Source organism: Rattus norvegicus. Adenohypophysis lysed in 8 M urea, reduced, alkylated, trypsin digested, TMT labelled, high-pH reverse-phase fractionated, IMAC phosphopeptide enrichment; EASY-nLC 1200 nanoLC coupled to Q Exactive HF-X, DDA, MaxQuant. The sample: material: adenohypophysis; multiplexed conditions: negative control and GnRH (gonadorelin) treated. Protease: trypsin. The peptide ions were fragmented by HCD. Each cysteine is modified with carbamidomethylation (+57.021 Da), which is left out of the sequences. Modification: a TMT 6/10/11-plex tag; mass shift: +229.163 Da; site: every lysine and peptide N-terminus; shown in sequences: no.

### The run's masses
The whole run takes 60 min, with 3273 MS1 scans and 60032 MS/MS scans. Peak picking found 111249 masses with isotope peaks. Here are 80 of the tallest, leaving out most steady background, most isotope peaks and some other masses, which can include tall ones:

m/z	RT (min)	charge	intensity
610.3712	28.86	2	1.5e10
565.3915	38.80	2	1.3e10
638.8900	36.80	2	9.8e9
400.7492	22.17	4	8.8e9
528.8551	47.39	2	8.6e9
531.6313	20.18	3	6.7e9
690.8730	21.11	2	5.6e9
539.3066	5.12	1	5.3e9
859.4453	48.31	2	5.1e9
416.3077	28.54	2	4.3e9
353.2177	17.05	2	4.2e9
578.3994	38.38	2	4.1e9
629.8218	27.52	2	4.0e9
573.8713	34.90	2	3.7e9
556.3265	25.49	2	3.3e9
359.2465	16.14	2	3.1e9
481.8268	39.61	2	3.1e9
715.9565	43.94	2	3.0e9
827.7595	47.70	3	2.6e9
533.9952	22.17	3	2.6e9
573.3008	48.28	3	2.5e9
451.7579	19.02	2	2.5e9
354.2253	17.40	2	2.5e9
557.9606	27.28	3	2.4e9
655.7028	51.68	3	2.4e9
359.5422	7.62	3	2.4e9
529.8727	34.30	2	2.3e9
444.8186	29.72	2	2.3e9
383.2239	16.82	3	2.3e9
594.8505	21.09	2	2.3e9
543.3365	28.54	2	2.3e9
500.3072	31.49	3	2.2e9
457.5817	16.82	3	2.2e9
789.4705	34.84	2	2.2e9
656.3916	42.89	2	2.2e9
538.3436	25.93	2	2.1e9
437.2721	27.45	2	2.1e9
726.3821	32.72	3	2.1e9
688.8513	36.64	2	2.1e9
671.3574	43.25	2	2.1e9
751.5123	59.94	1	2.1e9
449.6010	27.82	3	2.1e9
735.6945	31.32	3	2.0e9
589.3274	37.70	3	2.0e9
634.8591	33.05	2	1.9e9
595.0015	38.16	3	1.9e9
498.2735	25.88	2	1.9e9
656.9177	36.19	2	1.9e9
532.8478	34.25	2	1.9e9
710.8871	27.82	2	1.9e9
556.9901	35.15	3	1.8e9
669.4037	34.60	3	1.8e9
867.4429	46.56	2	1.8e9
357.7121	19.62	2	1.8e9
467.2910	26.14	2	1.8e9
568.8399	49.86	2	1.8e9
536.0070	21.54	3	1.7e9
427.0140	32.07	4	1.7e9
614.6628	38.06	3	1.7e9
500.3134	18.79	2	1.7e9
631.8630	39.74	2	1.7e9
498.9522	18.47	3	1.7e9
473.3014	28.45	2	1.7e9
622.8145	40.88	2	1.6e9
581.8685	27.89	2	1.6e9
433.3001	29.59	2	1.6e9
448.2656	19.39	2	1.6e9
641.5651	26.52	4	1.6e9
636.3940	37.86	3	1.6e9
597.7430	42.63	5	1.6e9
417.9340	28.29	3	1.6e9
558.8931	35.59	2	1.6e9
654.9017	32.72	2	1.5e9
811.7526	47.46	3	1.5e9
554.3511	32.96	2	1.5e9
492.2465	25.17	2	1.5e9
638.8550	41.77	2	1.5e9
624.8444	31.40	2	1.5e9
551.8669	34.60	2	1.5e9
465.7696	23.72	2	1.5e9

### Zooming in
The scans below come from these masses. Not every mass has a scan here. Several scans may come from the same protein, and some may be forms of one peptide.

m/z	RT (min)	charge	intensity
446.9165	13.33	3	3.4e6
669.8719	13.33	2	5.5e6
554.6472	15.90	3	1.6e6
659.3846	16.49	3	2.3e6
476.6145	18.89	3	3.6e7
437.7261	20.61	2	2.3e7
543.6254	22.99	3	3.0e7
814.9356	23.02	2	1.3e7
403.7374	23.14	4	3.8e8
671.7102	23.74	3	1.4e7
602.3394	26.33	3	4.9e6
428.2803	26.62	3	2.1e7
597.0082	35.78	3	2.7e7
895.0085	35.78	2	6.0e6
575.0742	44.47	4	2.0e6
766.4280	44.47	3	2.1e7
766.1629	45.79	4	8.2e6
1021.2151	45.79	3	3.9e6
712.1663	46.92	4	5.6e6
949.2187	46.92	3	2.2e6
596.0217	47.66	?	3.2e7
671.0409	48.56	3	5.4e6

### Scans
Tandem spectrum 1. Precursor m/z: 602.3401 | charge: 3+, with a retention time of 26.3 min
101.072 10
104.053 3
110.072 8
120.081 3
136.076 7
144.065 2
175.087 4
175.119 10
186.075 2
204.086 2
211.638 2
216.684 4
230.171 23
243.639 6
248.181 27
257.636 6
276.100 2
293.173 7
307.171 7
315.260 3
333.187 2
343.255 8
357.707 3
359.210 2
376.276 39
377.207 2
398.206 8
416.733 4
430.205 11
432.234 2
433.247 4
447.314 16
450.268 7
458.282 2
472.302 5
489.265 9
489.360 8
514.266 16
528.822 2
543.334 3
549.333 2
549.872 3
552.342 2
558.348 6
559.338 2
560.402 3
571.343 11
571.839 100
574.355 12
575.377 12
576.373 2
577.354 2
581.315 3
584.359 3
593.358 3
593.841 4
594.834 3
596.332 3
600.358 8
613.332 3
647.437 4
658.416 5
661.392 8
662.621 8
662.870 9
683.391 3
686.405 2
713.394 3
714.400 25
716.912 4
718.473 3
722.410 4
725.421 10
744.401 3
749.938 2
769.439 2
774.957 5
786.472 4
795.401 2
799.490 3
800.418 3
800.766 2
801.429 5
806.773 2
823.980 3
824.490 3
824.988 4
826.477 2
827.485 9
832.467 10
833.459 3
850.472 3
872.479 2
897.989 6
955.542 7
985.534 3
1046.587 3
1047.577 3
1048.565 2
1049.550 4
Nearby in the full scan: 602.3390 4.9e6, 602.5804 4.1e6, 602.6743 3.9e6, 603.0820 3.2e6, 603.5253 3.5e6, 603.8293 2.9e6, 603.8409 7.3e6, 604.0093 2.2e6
Matches:
1. LEQNLQQM[Oxidation]QAK, probability 0.99
Ions assigned: 101.072: immonium Q, 104.053: immonium M, 230.171: intact tag, 315.260: a1, 343.255: b1, 376.276: y1, 447.314: y2, 472.302: b2, 558.348: y3-NH3, 575.377: y3, 596.332: precursor-H2O^3, 600.358: b3, 686.405: a4, 714.400: b4, 722.410: y4, 786.472: y5-CH4SO, 799.490: a5, 827.485: b5, 850.472: y5, 955.542: b6

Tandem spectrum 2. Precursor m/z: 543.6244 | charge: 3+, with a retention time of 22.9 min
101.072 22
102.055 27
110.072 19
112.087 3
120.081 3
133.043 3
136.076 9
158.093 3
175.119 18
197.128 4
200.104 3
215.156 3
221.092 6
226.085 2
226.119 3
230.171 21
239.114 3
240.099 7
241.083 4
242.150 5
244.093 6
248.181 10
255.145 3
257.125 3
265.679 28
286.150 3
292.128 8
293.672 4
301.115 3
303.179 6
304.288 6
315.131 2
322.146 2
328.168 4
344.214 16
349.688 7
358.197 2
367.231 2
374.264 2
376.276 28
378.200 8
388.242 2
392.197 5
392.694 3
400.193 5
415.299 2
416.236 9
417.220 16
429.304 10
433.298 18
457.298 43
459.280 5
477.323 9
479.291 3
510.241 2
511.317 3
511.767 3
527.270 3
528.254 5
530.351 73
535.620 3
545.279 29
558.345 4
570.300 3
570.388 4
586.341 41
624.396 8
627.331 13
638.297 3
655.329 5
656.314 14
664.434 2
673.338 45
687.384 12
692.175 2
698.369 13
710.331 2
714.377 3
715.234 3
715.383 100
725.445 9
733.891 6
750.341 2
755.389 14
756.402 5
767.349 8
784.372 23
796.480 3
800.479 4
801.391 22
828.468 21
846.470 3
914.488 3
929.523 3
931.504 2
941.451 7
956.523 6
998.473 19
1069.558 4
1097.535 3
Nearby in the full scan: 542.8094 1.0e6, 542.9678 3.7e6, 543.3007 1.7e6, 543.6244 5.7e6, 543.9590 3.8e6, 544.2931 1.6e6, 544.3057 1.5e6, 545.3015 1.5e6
Matches:
1. NIEELQQQNQR, probability 0.99
Ions assigned: 101.072: immonium Q, 102.055: immonium E, 112.087: immonium R-NH3, 158.093: y1-NH3, 175.119: y1, 230.171: intact tag, 242.150: LQ internal, 257.125: QQ internal, 286.150: y2-NH3, 303.179: y2, 344.214: b1, 392.694: y6-NH3^2, 400.193: y3-NH3, 417.220: y3, 429.304: a2, 457.298: b2, 527.270: y4-H2O, 528.254: y4-NH3, 545.279: y4, 558.345: a3, 586.341: b3, 656.314: y5-NH3, 673.338: y5, 687.384: a4, 715.383: b4, 784.372: y6-NH3, 801.391: y6, 828.468: b5, 914.488: y7, 956.523: b6
Apparently also in the isolation window: GEPGGAGADGVPGK (3+, m/z 542.97): 376.276: y1, 416.236: b2, 433.298: y2, 530.351: y3, 627.331: b5, 698.369: b6, 755.389: b7, 929.523: y8, 941.451: b9, 998.473: b10

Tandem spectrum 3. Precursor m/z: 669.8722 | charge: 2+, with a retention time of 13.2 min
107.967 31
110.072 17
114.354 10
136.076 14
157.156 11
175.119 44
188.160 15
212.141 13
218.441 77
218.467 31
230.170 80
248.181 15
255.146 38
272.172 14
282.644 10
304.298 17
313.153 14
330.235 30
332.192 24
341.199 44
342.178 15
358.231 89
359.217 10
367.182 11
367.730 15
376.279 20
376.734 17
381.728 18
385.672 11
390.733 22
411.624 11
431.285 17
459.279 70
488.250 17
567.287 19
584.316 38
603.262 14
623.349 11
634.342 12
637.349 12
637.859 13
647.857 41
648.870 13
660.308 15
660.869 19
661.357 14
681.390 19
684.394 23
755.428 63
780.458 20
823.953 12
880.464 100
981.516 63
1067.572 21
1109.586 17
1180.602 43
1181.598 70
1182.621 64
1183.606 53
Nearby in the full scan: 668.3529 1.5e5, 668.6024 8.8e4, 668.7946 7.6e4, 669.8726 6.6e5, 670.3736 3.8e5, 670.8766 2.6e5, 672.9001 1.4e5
Matches:
1. QTPQAPQSPR, probability 0.99
Ions assigned: 175.119: y1, 230.170: intact tag, 255.146: y2-NH3, 272.172: y2, 313.153: PQS internal, 330.235: a1, 342.178: y3-NH3, 358.231: b1, 431.285: a2, 459.279: b2, 567.287: y5-NH3, 584.316: y5, 637.349: y6-H2O, 660.869: precursor-H2O^2, 661.357: precursor-NH3^2, 684.394: b4, 755.428: b5, 880.464: y8, 981.516: y9, 1067.572: b8

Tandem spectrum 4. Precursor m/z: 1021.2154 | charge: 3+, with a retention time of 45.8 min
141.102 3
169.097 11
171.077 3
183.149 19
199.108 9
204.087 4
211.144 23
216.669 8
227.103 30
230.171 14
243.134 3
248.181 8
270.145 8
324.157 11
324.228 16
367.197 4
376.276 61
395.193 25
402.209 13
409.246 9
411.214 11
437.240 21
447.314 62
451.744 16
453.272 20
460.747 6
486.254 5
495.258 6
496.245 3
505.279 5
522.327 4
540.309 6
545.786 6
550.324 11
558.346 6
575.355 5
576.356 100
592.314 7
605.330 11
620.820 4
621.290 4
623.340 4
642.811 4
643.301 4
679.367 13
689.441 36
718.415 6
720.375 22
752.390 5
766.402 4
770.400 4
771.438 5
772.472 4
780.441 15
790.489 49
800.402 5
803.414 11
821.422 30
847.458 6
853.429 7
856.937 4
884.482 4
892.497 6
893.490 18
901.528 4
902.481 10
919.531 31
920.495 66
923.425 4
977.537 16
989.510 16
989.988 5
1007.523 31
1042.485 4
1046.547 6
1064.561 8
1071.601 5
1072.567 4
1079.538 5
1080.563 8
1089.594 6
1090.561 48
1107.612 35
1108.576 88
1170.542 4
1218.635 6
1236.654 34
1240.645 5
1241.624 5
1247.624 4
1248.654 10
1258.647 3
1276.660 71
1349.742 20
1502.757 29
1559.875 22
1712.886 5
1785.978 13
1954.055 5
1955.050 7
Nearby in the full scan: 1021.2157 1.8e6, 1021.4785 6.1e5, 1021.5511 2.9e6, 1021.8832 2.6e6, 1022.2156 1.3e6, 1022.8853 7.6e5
Matches:
1. SSTSQTVSTPAPEPIIESTETIEAK, probability 0.99
Ions assigned: 141.102: PA-CO internal, 169.097: PA internal, 183.149: PI-CO internal, 199.108: TP internal, 211.144: PI internal, 227.103: PE internal, 230.171: intact tag, 243.134: IE internal, 270.145: TPA internal, 324.157: PEP internal, 324.228: PII internal, 367.197: TPAP internal, 376.276: y1, 395.193: PAPE internal, 437.240: PEPI internal, 447.314: y2, 453.272: EPII internal, 505.279: b3, 550.324: PEPII internal, 558.346: y3-H2O, 576.356: y3, 592.314: b4, 605.330: PAPEPI internal, 679.367: PEPIIE internal, 689.441: y4, 720.375: b5, 771.438: y12-H2O^2, 772.472: y5-H2O, 780.441: y12^2, 790.489: y5, 803.414: b6-H2O, 821.422: b6, 884.482: y14-H2O^2, 892.497: a7, 893.490: y14^2, 901.528: y6-H2O, 902.481: b7-H2O, 919.531: y6, 920.495: b7, 977.537: y16^2, 989.510: b8-H2O, 1007.523: b8, 1089.594: y8-H2O, 1090.561: b9-H2O, 1107.612: y8, 1108.576: b9, 1218.635: y9-H2O, 1236.654: y9, 1258.647: b11-H2O, 1276.660: b11, 1349.742: y10, 1502.757: b13, 1559.875: y12, 1712.886: b15, 1785.978: y14, 1954.055: y16, 1955.050: y16+i

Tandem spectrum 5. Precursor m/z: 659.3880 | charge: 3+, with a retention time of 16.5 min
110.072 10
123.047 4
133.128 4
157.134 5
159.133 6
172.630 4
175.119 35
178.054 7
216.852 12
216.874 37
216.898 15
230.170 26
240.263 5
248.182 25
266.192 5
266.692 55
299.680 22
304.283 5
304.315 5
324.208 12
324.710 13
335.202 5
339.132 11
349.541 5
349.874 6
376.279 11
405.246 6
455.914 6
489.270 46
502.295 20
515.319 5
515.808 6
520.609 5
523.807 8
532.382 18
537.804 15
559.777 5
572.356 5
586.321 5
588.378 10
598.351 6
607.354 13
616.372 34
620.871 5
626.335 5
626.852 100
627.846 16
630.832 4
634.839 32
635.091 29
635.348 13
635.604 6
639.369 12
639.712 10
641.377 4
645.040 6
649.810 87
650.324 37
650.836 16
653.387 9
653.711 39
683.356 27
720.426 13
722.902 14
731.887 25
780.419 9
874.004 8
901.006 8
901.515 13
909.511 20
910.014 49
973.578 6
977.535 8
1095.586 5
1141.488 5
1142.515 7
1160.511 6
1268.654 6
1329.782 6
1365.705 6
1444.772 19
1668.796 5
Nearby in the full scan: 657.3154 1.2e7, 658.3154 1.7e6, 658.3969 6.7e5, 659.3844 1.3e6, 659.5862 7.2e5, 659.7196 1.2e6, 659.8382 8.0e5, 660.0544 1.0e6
Matches:
1. EKQELQDDKR, probability 0.80
Ions assigned: 175.119: y1, 230.170: intact tag, 266.692: y2^2, 324.208: y3^2, 502.295: y6^2, 532.382: y2, 630.832: y8^2, 653.387: precursor-H2O^3, 653.711: precursor-NH3^3, 722.902: b8^2, 901.515: b9^2, 973.578: b4, 1444.772: b8

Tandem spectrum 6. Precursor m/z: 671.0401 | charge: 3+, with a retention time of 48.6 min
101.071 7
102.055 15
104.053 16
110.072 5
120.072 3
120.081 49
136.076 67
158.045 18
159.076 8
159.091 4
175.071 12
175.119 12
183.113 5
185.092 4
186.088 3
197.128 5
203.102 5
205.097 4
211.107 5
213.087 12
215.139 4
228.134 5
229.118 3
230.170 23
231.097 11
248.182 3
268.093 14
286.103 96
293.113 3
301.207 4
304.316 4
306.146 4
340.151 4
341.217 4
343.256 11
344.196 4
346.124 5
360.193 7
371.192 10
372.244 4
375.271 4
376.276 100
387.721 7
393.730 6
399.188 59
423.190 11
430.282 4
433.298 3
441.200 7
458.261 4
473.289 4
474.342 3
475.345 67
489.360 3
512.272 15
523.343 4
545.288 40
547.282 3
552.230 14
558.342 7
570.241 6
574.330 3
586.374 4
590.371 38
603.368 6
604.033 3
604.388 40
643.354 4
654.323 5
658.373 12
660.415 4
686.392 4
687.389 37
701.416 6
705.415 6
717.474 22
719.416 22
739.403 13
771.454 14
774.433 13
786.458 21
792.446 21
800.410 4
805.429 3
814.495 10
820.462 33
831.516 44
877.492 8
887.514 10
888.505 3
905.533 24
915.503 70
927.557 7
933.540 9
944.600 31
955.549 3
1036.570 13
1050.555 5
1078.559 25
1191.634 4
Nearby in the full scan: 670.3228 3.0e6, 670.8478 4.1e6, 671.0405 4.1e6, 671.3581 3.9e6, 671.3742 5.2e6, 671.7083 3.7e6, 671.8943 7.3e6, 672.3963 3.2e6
Matches:
1. LSQEVEYLTEDVK, probability 0.99
Ions assigned: 101.071: immonium Q, 102.055: immonium E, 136.076: immonium Y, 230.170: intact tag, 343.256: b1, 346.124: TED internal, 376.276: y1, 430.282: b2, 475.345: y2, 558.342: b3, 590.371: y3, 687.389: b4, 701.416: y4-H2O, 719.416: y4, 786.458: b5, 820.462: y5, 915.503: b6, 933.540: y6, 1078.559: b7, 1191.634: b8

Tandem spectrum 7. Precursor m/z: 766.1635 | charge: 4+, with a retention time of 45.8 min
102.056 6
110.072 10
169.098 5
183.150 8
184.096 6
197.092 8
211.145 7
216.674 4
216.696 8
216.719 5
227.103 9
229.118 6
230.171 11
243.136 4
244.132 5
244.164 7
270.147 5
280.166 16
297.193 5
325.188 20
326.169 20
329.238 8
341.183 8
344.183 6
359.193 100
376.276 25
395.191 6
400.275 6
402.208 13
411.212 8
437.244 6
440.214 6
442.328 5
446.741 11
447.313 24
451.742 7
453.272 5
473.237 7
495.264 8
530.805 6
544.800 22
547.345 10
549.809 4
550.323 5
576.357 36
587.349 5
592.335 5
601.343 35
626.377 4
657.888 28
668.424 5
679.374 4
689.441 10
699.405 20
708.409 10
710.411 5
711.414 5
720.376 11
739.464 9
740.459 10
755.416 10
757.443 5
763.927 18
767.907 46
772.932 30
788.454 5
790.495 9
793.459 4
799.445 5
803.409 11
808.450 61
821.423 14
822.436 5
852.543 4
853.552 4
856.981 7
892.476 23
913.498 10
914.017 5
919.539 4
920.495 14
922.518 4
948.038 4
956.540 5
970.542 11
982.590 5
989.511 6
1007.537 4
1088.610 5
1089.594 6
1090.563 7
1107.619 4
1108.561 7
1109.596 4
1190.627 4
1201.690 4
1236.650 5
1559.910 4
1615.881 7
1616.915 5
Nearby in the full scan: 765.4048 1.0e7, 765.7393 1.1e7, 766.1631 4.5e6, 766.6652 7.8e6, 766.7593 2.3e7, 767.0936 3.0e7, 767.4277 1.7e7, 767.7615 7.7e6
Same neutral mass as scan 4, in a different charge state and at about the same time. Shared peaks include that scan's y1, y2, y3, y4, y5, y6, y8 and y9.
Matches:
1. SSTSQTVSTPAPEPIIESTETIEAK, probability 0.99
Ions assigned: 102.056: immonium E, 230.171: intact tag, 280.166: y3-NH3^2, 376.276: y1, 447.313: y2, 576.357: y3, 689.441: y4, 720.376: b5, 790.495: y5, 803.409: b6-H2O, 821.423: b6, 919.539: y6, 920.495: b7, 989.511: b8-H2O, 1007.537: b8, 1089.594: y8-H2O, 1090.563: b9-H2O, 1107.619: y8, 1108.561: b9, 1236.650: y9

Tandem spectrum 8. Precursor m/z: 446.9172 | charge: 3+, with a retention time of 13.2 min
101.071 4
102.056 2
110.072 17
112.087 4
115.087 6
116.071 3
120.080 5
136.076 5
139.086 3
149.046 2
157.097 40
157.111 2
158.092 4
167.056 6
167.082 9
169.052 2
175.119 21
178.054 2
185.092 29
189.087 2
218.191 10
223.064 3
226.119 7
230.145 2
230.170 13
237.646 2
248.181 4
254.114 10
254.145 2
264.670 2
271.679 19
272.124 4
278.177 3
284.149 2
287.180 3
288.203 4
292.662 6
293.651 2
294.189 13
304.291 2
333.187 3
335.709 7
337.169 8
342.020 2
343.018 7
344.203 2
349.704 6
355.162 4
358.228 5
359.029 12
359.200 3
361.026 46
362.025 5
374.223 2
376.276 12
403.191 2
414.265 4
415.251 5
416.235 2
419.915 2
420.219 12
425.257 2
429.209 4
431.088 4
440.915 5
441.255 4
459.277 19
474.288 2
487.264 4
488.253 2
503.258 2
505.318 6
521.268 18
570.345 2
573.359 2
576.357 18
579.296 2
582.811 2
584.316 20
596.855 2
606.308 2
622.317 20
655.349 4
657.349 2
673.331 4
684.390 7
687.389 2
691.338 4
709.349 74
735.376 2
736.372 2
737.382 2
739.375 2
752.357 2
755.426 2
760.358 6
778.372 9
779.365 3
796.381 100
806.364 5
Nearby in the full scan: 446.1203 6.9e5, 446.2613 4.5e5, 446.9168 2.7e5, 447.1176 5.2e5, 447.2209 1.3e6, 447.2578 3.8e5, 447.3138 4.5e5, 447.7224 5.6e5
The same neutral mass as scan 3, at another charge and at about the same time. The peaks in common include scan 3's b1, b2, b4, b5, y1 and y5.
Matches:
1. QTPQAPQSPR, probability 0.90
Ions assigned: 101.071: immonium Q, 112.087: immonium R-NH3, 158.092: y1-NH3, 175.119: y1, 230.170: intact tag, 284.149: y5-NH3^2, 292.662: y5^2, 358.228: b1, 359.200: y3, 440.915: precursor-H2O^3, 459.277: b2, 487.264: y4, 584.316: y5, 655.349: y6, 684.390: b4, 755.426: b5

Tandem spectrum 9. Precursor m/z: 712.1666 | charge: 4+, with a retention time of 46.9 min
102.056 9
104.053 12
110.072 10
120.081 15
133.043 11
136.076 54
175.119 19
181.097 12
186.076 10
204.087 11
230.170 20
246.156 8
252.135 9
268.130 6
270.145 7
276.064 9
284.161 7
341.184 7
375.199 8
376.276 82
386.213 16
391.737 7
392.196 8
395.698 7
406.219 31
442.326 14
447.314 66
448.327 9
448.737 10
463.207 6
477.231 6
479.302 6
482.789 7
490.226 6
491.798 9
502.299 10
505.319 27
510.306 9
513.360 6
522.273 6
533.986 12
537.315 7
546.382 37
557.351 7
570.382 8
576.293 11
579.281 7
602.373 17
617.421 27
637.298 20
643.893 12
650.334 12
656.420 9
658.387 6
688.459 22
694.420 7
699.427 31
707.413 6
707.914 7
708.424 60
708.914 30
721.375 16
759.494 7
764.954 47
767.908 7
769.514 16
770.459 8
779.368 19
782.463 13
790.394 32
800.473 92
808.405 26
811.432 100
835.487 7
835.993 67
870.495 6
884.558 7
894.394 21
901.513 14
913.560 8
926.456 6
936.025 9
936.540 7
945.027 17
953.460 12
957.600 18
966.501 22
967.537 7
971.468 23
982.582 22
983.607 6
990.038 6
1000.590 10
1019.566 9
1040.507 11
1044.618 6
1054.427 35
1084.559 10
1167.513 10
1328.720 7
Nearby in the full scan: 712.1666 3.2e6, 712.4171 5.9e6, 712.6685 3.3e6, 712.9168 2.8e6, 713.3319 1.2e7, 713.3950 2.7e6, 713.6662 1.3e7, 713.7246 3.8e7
Matches:
1. KGAILSEEELAAMSPTAAAVAK, probability 0.99
Ions assigned: 102.056: immonium E, 104.053: immonium M, 230.170: intact tag, 252.135: PTA-H2O internal, 270.145: PTA internal, 341.184: PTAA internal, 376.276: y1, 447.314: y2, 479.302: y8^2, 546.382: y3, 617.421: y4, 643.893: b8^2, 688.459: y5, 707.914: precursor-NH3^4, 759.494: y6, 764.954: b10^2, 800.473: b11^2, 835.993: b12^2, 901.513: b13^2, 936.025: b14-H2O^2, 945.027: b14^2, 957.600: y8, 1044.618: y9

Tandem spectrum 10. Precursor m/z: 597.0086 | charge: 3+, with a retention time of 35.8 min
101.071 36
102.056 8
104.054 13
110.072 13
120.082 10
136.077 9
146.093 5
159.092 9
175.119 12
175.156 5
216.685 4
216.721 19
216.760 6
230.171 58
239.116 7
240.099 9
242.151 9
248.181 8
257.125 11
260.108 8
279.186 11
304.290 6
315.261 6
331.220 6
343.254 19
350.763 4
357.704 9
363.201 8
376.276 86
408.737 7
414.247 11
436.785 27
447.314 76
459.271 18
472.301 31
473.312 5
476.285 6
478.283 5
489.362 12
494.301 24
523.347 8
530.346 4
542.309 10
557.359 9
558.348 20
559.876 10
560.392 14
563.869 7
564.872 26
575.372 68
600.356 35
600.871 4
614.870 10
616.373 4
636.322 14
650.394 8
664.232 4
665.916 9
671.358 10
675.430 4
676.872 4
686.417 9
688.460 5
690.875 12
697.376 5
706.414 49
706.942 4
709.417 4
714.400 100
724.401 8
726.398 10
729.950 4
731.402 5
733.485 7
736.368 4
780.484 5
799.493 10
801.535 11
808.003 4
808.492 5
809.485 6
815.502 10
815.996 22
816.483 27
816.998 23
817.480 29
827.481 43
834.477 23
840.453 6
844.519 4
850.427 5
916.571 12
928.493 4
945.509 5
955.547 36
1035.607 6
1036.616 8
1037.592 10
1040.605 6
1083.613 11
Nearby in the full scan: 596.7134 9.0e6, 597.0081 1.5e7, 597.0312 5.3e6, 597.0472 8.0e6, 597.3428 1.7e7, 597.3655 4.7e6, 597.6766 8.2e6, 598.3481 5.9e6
Against scan 1, the neutral mass is about 15.99 Da lighter. The peaks in common include scan 1's b2, b3, b4, b5, b6, y1, y2 and y3. Shifted by that mass: scan 1's y4 to 706.414, y5 to 834.477.
Matches:
1. LEQNLQQMQAK, probability 0.99
Ions assigned: 101.071: immonium Q, 102.056: immonium E, 104.054: immonium M, 230.171: intact tag, 242.151: LQ internal, 257.125: QQ internal, 260.108: QM internal, 315.261: a1, 343.254: b1, 376.276: y1, 447.314: y2, 472.301: b2, 557.359: y3-H2O, 558.348: y3-NH3, 575.372: y3, 600.356: b3, 697.376: b4-NH3, 706.414: y4, 714.400: b4, 799.493: a5, 809.485: b5-H2O, 827.481: b5, 834.477: y5, 945.509: y6-NH3, 955.547: b6, 1083.613: b7

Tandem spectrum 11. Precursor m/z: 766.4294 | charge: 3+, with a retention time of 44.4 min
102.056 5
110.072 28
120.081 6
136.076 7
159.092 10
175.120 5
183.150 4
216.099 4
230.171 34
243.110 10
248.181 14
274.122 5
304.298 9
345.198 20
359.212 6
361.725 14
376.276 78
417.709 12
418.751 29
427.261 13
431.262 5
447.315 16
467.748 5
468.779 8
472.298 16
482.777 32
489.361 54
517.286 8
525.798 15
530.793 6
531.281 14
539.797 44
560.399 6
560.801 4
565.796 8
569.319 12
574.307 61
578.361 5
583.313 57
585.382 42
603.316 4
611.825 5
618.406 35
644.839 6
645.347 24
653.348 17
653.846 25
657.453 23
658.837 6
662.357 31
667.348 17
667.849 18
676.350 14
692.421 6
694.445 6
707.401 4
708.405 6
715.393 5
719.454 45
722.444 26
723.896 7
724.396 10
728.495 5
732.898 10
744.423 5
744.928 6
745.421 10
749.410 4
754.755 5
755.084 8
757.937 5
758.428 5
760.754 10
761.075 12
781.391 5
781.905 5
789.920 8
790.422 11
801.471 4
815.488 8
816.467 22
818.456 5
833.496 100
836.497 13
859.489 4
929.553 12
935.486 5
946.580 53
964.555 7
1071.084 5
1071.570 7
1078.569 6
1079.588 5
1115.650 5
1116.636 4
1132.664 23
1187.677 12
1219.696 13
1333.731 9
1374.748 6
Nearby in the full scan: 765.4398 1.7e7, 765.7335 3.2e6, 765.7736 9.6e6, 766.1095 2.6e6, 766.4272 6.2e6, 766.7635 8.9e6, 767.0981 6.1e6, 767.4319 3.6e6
Matches:
1. ELLHNQNSWLNTELK, probability 0.99
Ions assigned: 102.056: immonium E, 110.072: immonium H, 159.092: immonium W, 216.099: NT internal, 230.171: intact tag, 243.110: NQ internal, 274.122: SW internal, 359.212: b1, 361.725: b4^2, 376.276: y1, 418.751: b5^2, 472.298: b2, 482.777: b6^2, 489.361: y2, 530.793: b7-H2O^2, 531.281: b7-NH3^2, 539.797: b7^2, 574.307: b8-H2O^2, 583.313: b8^2, 585.382: b3, 618.406: y3, 667.348: b9-H2O^2, 667.849: b9-NH3^2, 676.350: b9^2, 694.445: a4, 719.454: y4, 722.444: b4, 723.896: b10-H2O^2, 724.396: b10-H2O^2+i, 732.898: b10^2, 760.754: precursor-NH3^3, 789.920: b11^2, 790.422: b11^2+i, 815.488: y5-H2O, 816.467: y5-NH3, 833.496: y5, 836.497: b5, 929.553: y6-NH3, 946.580: y6, 964.555: b6, 1115.650: y7-NH3, 1132.664: y7, 1219.696: y8, 1333.731: y9

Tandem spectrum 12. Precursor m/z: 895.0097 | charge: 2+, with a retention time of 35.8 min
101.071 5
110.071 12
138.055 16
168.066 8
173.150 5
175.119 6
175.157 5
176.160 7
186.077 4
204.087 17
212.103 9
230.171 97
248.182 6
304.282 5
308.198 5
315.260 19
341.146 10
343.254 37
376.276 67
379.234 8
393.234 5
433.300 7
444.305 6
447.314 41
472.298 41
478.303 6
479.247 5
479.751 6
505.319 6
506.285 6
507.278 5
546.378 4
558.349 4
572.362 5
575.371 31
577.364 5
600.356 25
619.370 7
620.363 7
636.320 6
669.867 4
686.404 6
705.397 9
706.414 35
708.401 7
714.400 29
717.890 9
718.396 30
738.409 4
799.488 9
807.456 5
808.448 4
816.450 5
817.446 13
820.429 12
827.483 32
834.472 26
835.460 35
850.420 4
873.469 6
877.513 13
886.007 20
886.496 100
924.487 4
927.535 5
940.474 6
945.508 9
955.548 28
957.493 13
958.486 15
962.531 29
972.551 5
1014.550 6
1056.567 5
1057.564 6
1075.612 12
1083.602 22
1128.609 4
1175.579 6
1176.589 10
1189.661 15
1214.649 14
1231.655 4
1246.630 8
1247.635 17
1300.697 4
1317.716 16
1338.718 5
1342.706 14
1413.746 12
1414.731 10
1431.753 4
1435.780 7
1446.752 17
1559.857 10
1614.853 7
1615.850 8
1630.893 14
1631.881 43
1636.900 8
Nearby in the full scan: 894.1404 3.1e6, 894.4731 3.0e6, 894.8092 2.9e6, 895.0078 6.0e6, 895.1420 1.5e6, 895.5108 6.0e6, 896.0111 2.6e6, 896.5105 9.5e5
The same neutral mass as scan 10, at another charge and at about the same time. Recurring here: that scan's b5, b6, b7, y1, y2, y3, y4 and y5.
Matches:
1. LEQNLQQMQAK, probability 0.99
Ions assigned: 101.071: immonium Q, 230.171: intact tag, 315.260: a1, 343.254: b1, 376.276: y1, 444.305: a2, 447.314: y2, 472.298: b2, 558.349: y3-NH3, 572.362: a3, 575.371: y3, 600.356: b3, 686.404: a4, 706.414: y4, 714.400: b4, 799.488: a5, 817.446: y5-NH3, 827.483: b5, 834.472: y5, 886.007: precursor-H2O^2, 886.496: precursor-NH3^2, 945.508: y6-NH3, 955.548: b6, 962.531: y6, 1075.612: y7, 1083.602: b7, 1189.661: y8, 1214.649: b8, 1300.697: y9-NH3, 1317.716: y9, 1342.706: b9, 1413.746: b10, 1446.752: y10
Apparently also in the isolation window: YNLSQPNEAPPLAVHDEAEK (3+, m/z 894.14): 505.319: y2, 507.278: b2, 620.363: b3, 705.397: y4, 820.429: y5, 1246.630: b9

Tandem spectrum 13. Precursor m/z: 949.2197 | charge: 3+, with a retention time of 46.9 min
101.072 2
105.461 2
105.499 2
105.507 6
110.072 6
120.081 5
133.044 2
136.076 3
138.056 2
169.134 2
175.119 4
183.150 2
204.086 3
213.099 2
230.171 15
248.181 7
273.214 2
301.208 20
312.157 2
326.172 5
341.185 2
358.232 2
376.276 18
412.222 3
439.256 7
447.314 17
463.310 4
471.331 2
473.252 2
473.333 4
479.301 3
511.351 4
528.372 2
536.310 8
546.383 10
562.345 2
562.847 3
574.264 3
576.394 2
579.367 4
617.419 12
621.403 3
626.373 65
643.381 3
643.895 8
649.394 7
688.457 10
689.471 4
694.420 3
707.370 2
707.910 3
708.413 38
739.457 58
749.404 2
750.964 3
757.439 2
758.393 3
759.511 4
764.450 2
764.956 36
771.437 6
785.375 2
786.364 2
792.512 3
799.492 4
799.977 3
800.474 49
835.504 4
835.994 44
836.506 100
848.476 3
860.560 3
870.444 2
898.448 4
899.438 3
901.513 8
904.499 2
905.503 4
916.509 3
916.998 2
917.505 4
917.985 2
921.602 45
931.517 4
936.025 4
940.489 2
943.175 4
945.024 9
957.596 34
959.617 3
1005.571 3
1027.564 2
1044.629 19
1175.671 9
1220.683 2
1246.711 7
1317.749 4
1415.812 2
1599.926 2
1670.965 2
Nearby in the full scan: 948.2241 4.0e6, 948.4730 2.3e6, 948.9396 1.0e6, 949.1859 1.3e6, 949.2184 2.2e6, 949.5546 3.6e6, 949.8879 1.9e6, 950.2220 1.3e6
The same neutral mass as scan 9, at another charge and at about the same time. Recurring here: that scan's y1, y2, y3, y4, y5, y8, y8^2 and y9.
Matches:
1. KGAILSEEELAAMSPTAAAVAK, probability 0.99
Ions assigned: 230.171: intact tag, 341.185: PTAA internal, 376.276: y1, 412.222: PTAAA internal, 447.314: y2, 471.331: b5^2, 479.301: y8^2, 528.372: y3-H2O, 546.383: y3, 579.367: b7^2, 617.419: y4, 643.895: b8^2, 688.457: y5, 708.413: b9^2, 764.956: b10^2, 771.437: y14-H2O^2, 800.474: b11^2, 835.994: b12^2, 901.513: b13^2, 936.025: b14-H2O^2, 945.024: b14^2, 957.596: y8, 1044.629: y9, 1175.671: y10, 1246.711: y11, 1317.749: y12, 1415.812: b9, 1599.926: b11, 1670.965: b12

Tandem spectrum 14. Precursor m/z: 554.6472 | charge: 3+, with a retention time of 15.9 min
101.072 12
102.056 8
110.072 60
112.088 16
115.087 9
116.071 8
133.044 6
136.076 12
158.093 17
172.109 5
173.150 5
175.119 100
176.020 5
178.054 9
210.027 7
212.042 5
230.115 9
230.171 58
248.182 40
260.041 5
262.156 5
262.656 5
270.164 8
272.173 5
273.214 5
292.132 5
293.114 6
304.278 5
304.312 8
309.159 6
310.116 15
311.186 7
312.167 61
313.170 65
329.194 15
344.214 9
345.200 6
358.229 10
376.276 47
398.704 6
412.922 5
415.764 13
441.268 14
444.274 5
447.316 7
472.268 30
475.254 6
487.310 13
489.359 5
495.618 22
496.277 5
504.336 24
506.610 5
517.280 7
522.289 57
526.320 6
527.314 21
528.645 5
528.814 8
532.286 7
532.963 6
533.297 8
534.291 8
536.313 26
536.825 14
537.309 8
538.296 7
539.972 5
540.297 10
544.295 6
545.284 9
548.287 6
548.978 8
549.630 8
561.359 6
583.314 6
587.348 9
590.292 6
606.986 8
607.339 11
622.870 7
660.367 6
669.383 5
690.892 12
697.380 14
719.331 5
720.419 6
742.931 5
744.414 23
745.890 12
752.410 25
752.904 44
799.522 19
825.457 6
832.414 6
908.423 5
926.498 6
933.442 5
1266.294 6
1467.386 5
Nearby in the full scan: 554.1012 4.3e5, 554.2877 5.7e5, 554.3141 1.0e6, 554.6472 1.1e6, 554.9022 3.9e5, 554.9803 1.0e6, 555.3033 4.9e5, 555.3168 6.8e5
Matches:
1. NKELETAQDR, probability 0.99
Ions assigned: 101.072: immonium Q, 102.056: immonium E, 112.088: immonium R-NH3, 158.093: y1-NH3, 175.119: y1, 230.171: intact tag, 344.214: b1, 415.764: b3^2, 536.825: b5^2, 548.978: precursor-NH3^3, 587.348: b6^2, 590.292: y5, 622.870: b7^2, 719.331: y6, 744.414: b9^2, 832.414: y7

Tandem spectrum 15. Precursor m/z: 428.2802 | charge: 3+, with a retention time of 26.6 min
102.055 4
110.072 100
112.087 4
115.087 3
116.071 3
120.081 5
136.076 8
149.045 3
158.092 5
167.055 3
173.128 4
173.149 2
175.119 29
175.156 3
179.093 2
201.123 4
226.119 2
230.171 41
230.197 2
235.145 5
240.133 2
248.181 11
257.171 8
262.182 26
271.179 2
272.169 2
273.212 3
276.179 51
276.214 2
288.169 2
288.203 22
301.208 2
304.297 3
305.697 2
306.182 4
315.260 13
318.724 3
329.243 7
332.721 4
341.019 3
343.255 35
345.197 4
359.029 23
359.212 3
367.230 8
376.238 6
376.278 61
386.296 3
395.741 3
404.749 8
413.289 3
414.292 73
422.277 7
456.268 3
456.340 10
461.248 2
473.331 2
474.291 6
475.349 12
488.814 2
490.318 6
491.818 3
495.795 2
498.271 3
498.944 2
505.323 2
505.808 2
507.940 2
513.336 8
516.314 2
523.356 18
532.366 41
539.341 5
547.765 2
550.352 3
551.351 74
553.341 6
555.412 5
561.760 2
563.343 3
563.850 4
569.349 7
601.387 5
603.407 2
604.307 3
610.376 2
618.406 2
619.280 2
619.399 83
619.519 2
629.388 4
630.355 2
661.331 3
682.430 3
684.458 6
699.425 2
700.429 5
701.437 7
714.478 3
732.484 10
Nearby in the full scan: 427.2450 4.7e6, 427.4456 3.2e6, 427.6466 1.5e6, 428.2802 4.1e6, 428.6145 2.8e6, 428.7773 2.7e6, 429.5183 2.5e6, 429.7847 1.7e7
Matches:
1. IAHLSGVK, probability 0.99
Ions assigned: 110.072: immonium H, 173.128: LS-CO internal, 201.123: LS internal, 230.171: intact tag, 276.179: b3^2, 315.260: a1, 332.721: b4^2, 343.255: b1, 367.230: b5-H2O^2, 376.238: b5^2, 376.278: y1, 386.296: a2, 395.741: b6-H2O^2, 404.749: b6^2, 414.292: b2, 422.277: precursor-H2O^3, 475.349: y2, 523.356: a3, 532.366: y3, 551.351: b3, 601.387: y4-H2O, 619.399: y4, 714.478: y5-H2O, 732.484: y5

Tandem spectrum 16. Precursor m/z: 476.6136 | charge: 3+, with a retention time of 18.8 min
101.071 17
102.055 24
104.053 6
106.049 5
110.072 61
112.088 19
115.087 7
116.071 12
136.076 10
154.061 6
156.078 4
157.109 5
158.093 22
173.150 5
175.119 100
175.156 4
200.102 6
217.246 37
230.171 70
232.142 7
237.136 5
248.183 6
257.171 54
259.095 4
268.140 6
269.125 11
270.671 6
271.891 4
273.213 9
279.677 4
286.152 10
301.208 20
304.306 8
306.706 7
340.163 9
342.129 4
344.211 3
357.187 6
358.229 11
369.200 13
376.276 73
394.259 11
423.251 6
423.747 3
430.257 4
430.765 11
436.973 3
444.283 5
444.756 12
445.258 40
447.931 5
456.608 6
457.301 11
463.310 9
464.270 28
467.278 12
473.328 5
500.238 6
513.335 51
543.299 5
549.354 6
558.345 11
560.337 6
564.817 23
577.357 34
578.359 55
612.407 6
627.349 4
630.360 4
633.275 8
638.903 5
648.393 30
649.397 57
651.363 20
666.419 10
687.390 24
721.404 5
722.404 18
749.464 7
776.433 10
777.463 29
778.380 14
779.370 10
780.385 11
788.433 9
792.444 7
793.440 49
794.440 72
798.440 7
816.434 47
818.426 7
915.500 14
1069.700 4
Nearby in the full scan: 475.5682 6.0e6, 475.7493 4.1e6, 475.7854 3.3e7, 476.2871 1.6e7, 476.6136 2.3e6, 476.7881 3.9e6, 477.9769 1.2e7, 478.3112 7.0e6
Matches:
1. QVTEEVHK, probability 0.99
Ions assigned: 101.071: immonium Q, 102.055: immonium E, 110.072: immonium H, 230.171: intact tag, 257.171: y2^2, 306.706: y3^2, 358.229: b1, 376.276: y1, 457.301: b2, 513.335: y2, 558.345: b3, 612.407: y3, 687.390: b4, 788.433: a5, 816.434: b5, 915.500: b6

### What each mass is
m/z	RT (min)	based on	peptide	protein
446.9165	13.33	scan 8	QTPQAPQSPR	Tpr
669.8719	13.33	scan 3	QTPQAPQSPR	Tpr
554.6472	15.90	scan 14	NKELETAQDR	Tpr
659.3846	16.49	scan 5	EKQELQDDKR (uncertain)	Tpr, if the peptide is right
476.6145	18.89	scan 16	QVTEEVHK	Tpr
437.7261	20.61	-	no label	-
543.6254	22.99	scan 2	NIEELQQQNQR	Tpr
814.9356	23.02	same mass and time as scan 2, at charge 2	NIEELQQQNQR	Tpr
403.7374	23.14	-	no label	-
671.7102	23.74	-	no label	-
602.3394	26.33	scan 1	LEQNLQQM[Oxidation]QAK	Tpr
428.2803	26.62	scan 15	IAHLSGVK	Tpr
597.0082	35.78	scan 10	LEQNLQQMQAK	Tpr
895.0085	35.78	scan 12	LEQNLQQMQAK	Tpr
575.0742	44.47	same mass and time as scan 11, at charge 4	ELLHNQNSWLNTELK	Tpr
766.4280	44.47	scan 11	ELLHNQNSWLNTELK	Tpr
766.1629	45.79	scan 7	SSTSQTVSTPAPEPIIESTETIEAK	Tpr
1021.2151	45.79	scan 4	SSTSQTVSTPAPEPIIESTETIEAK	Tpr
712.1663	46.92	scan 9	KGAILSEEELAAMSPTAAAVAK	Tpr
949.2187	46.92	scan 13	KGAILSEEELAAMSPTAAAVAK	Tpr
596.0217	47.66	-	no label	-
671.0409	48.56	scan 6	LSQEVEYLTEDVK	Tpr

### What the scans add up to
- Scans 1, 2, 3, 4, 6, 7, 8, 9, 10, 11, 12, 13, 14, 15 and 16: 10 peptides of Nucleoprotein TPR (Tpr, F1MA98). These scans cover residues 96-105, 134-146, 188-202, 366-387, 542-552, 645-669, 981-988, 1286-1296, 1563-1570 and 2063-2072 of its 2360 residues. Scan 5 may belong here too.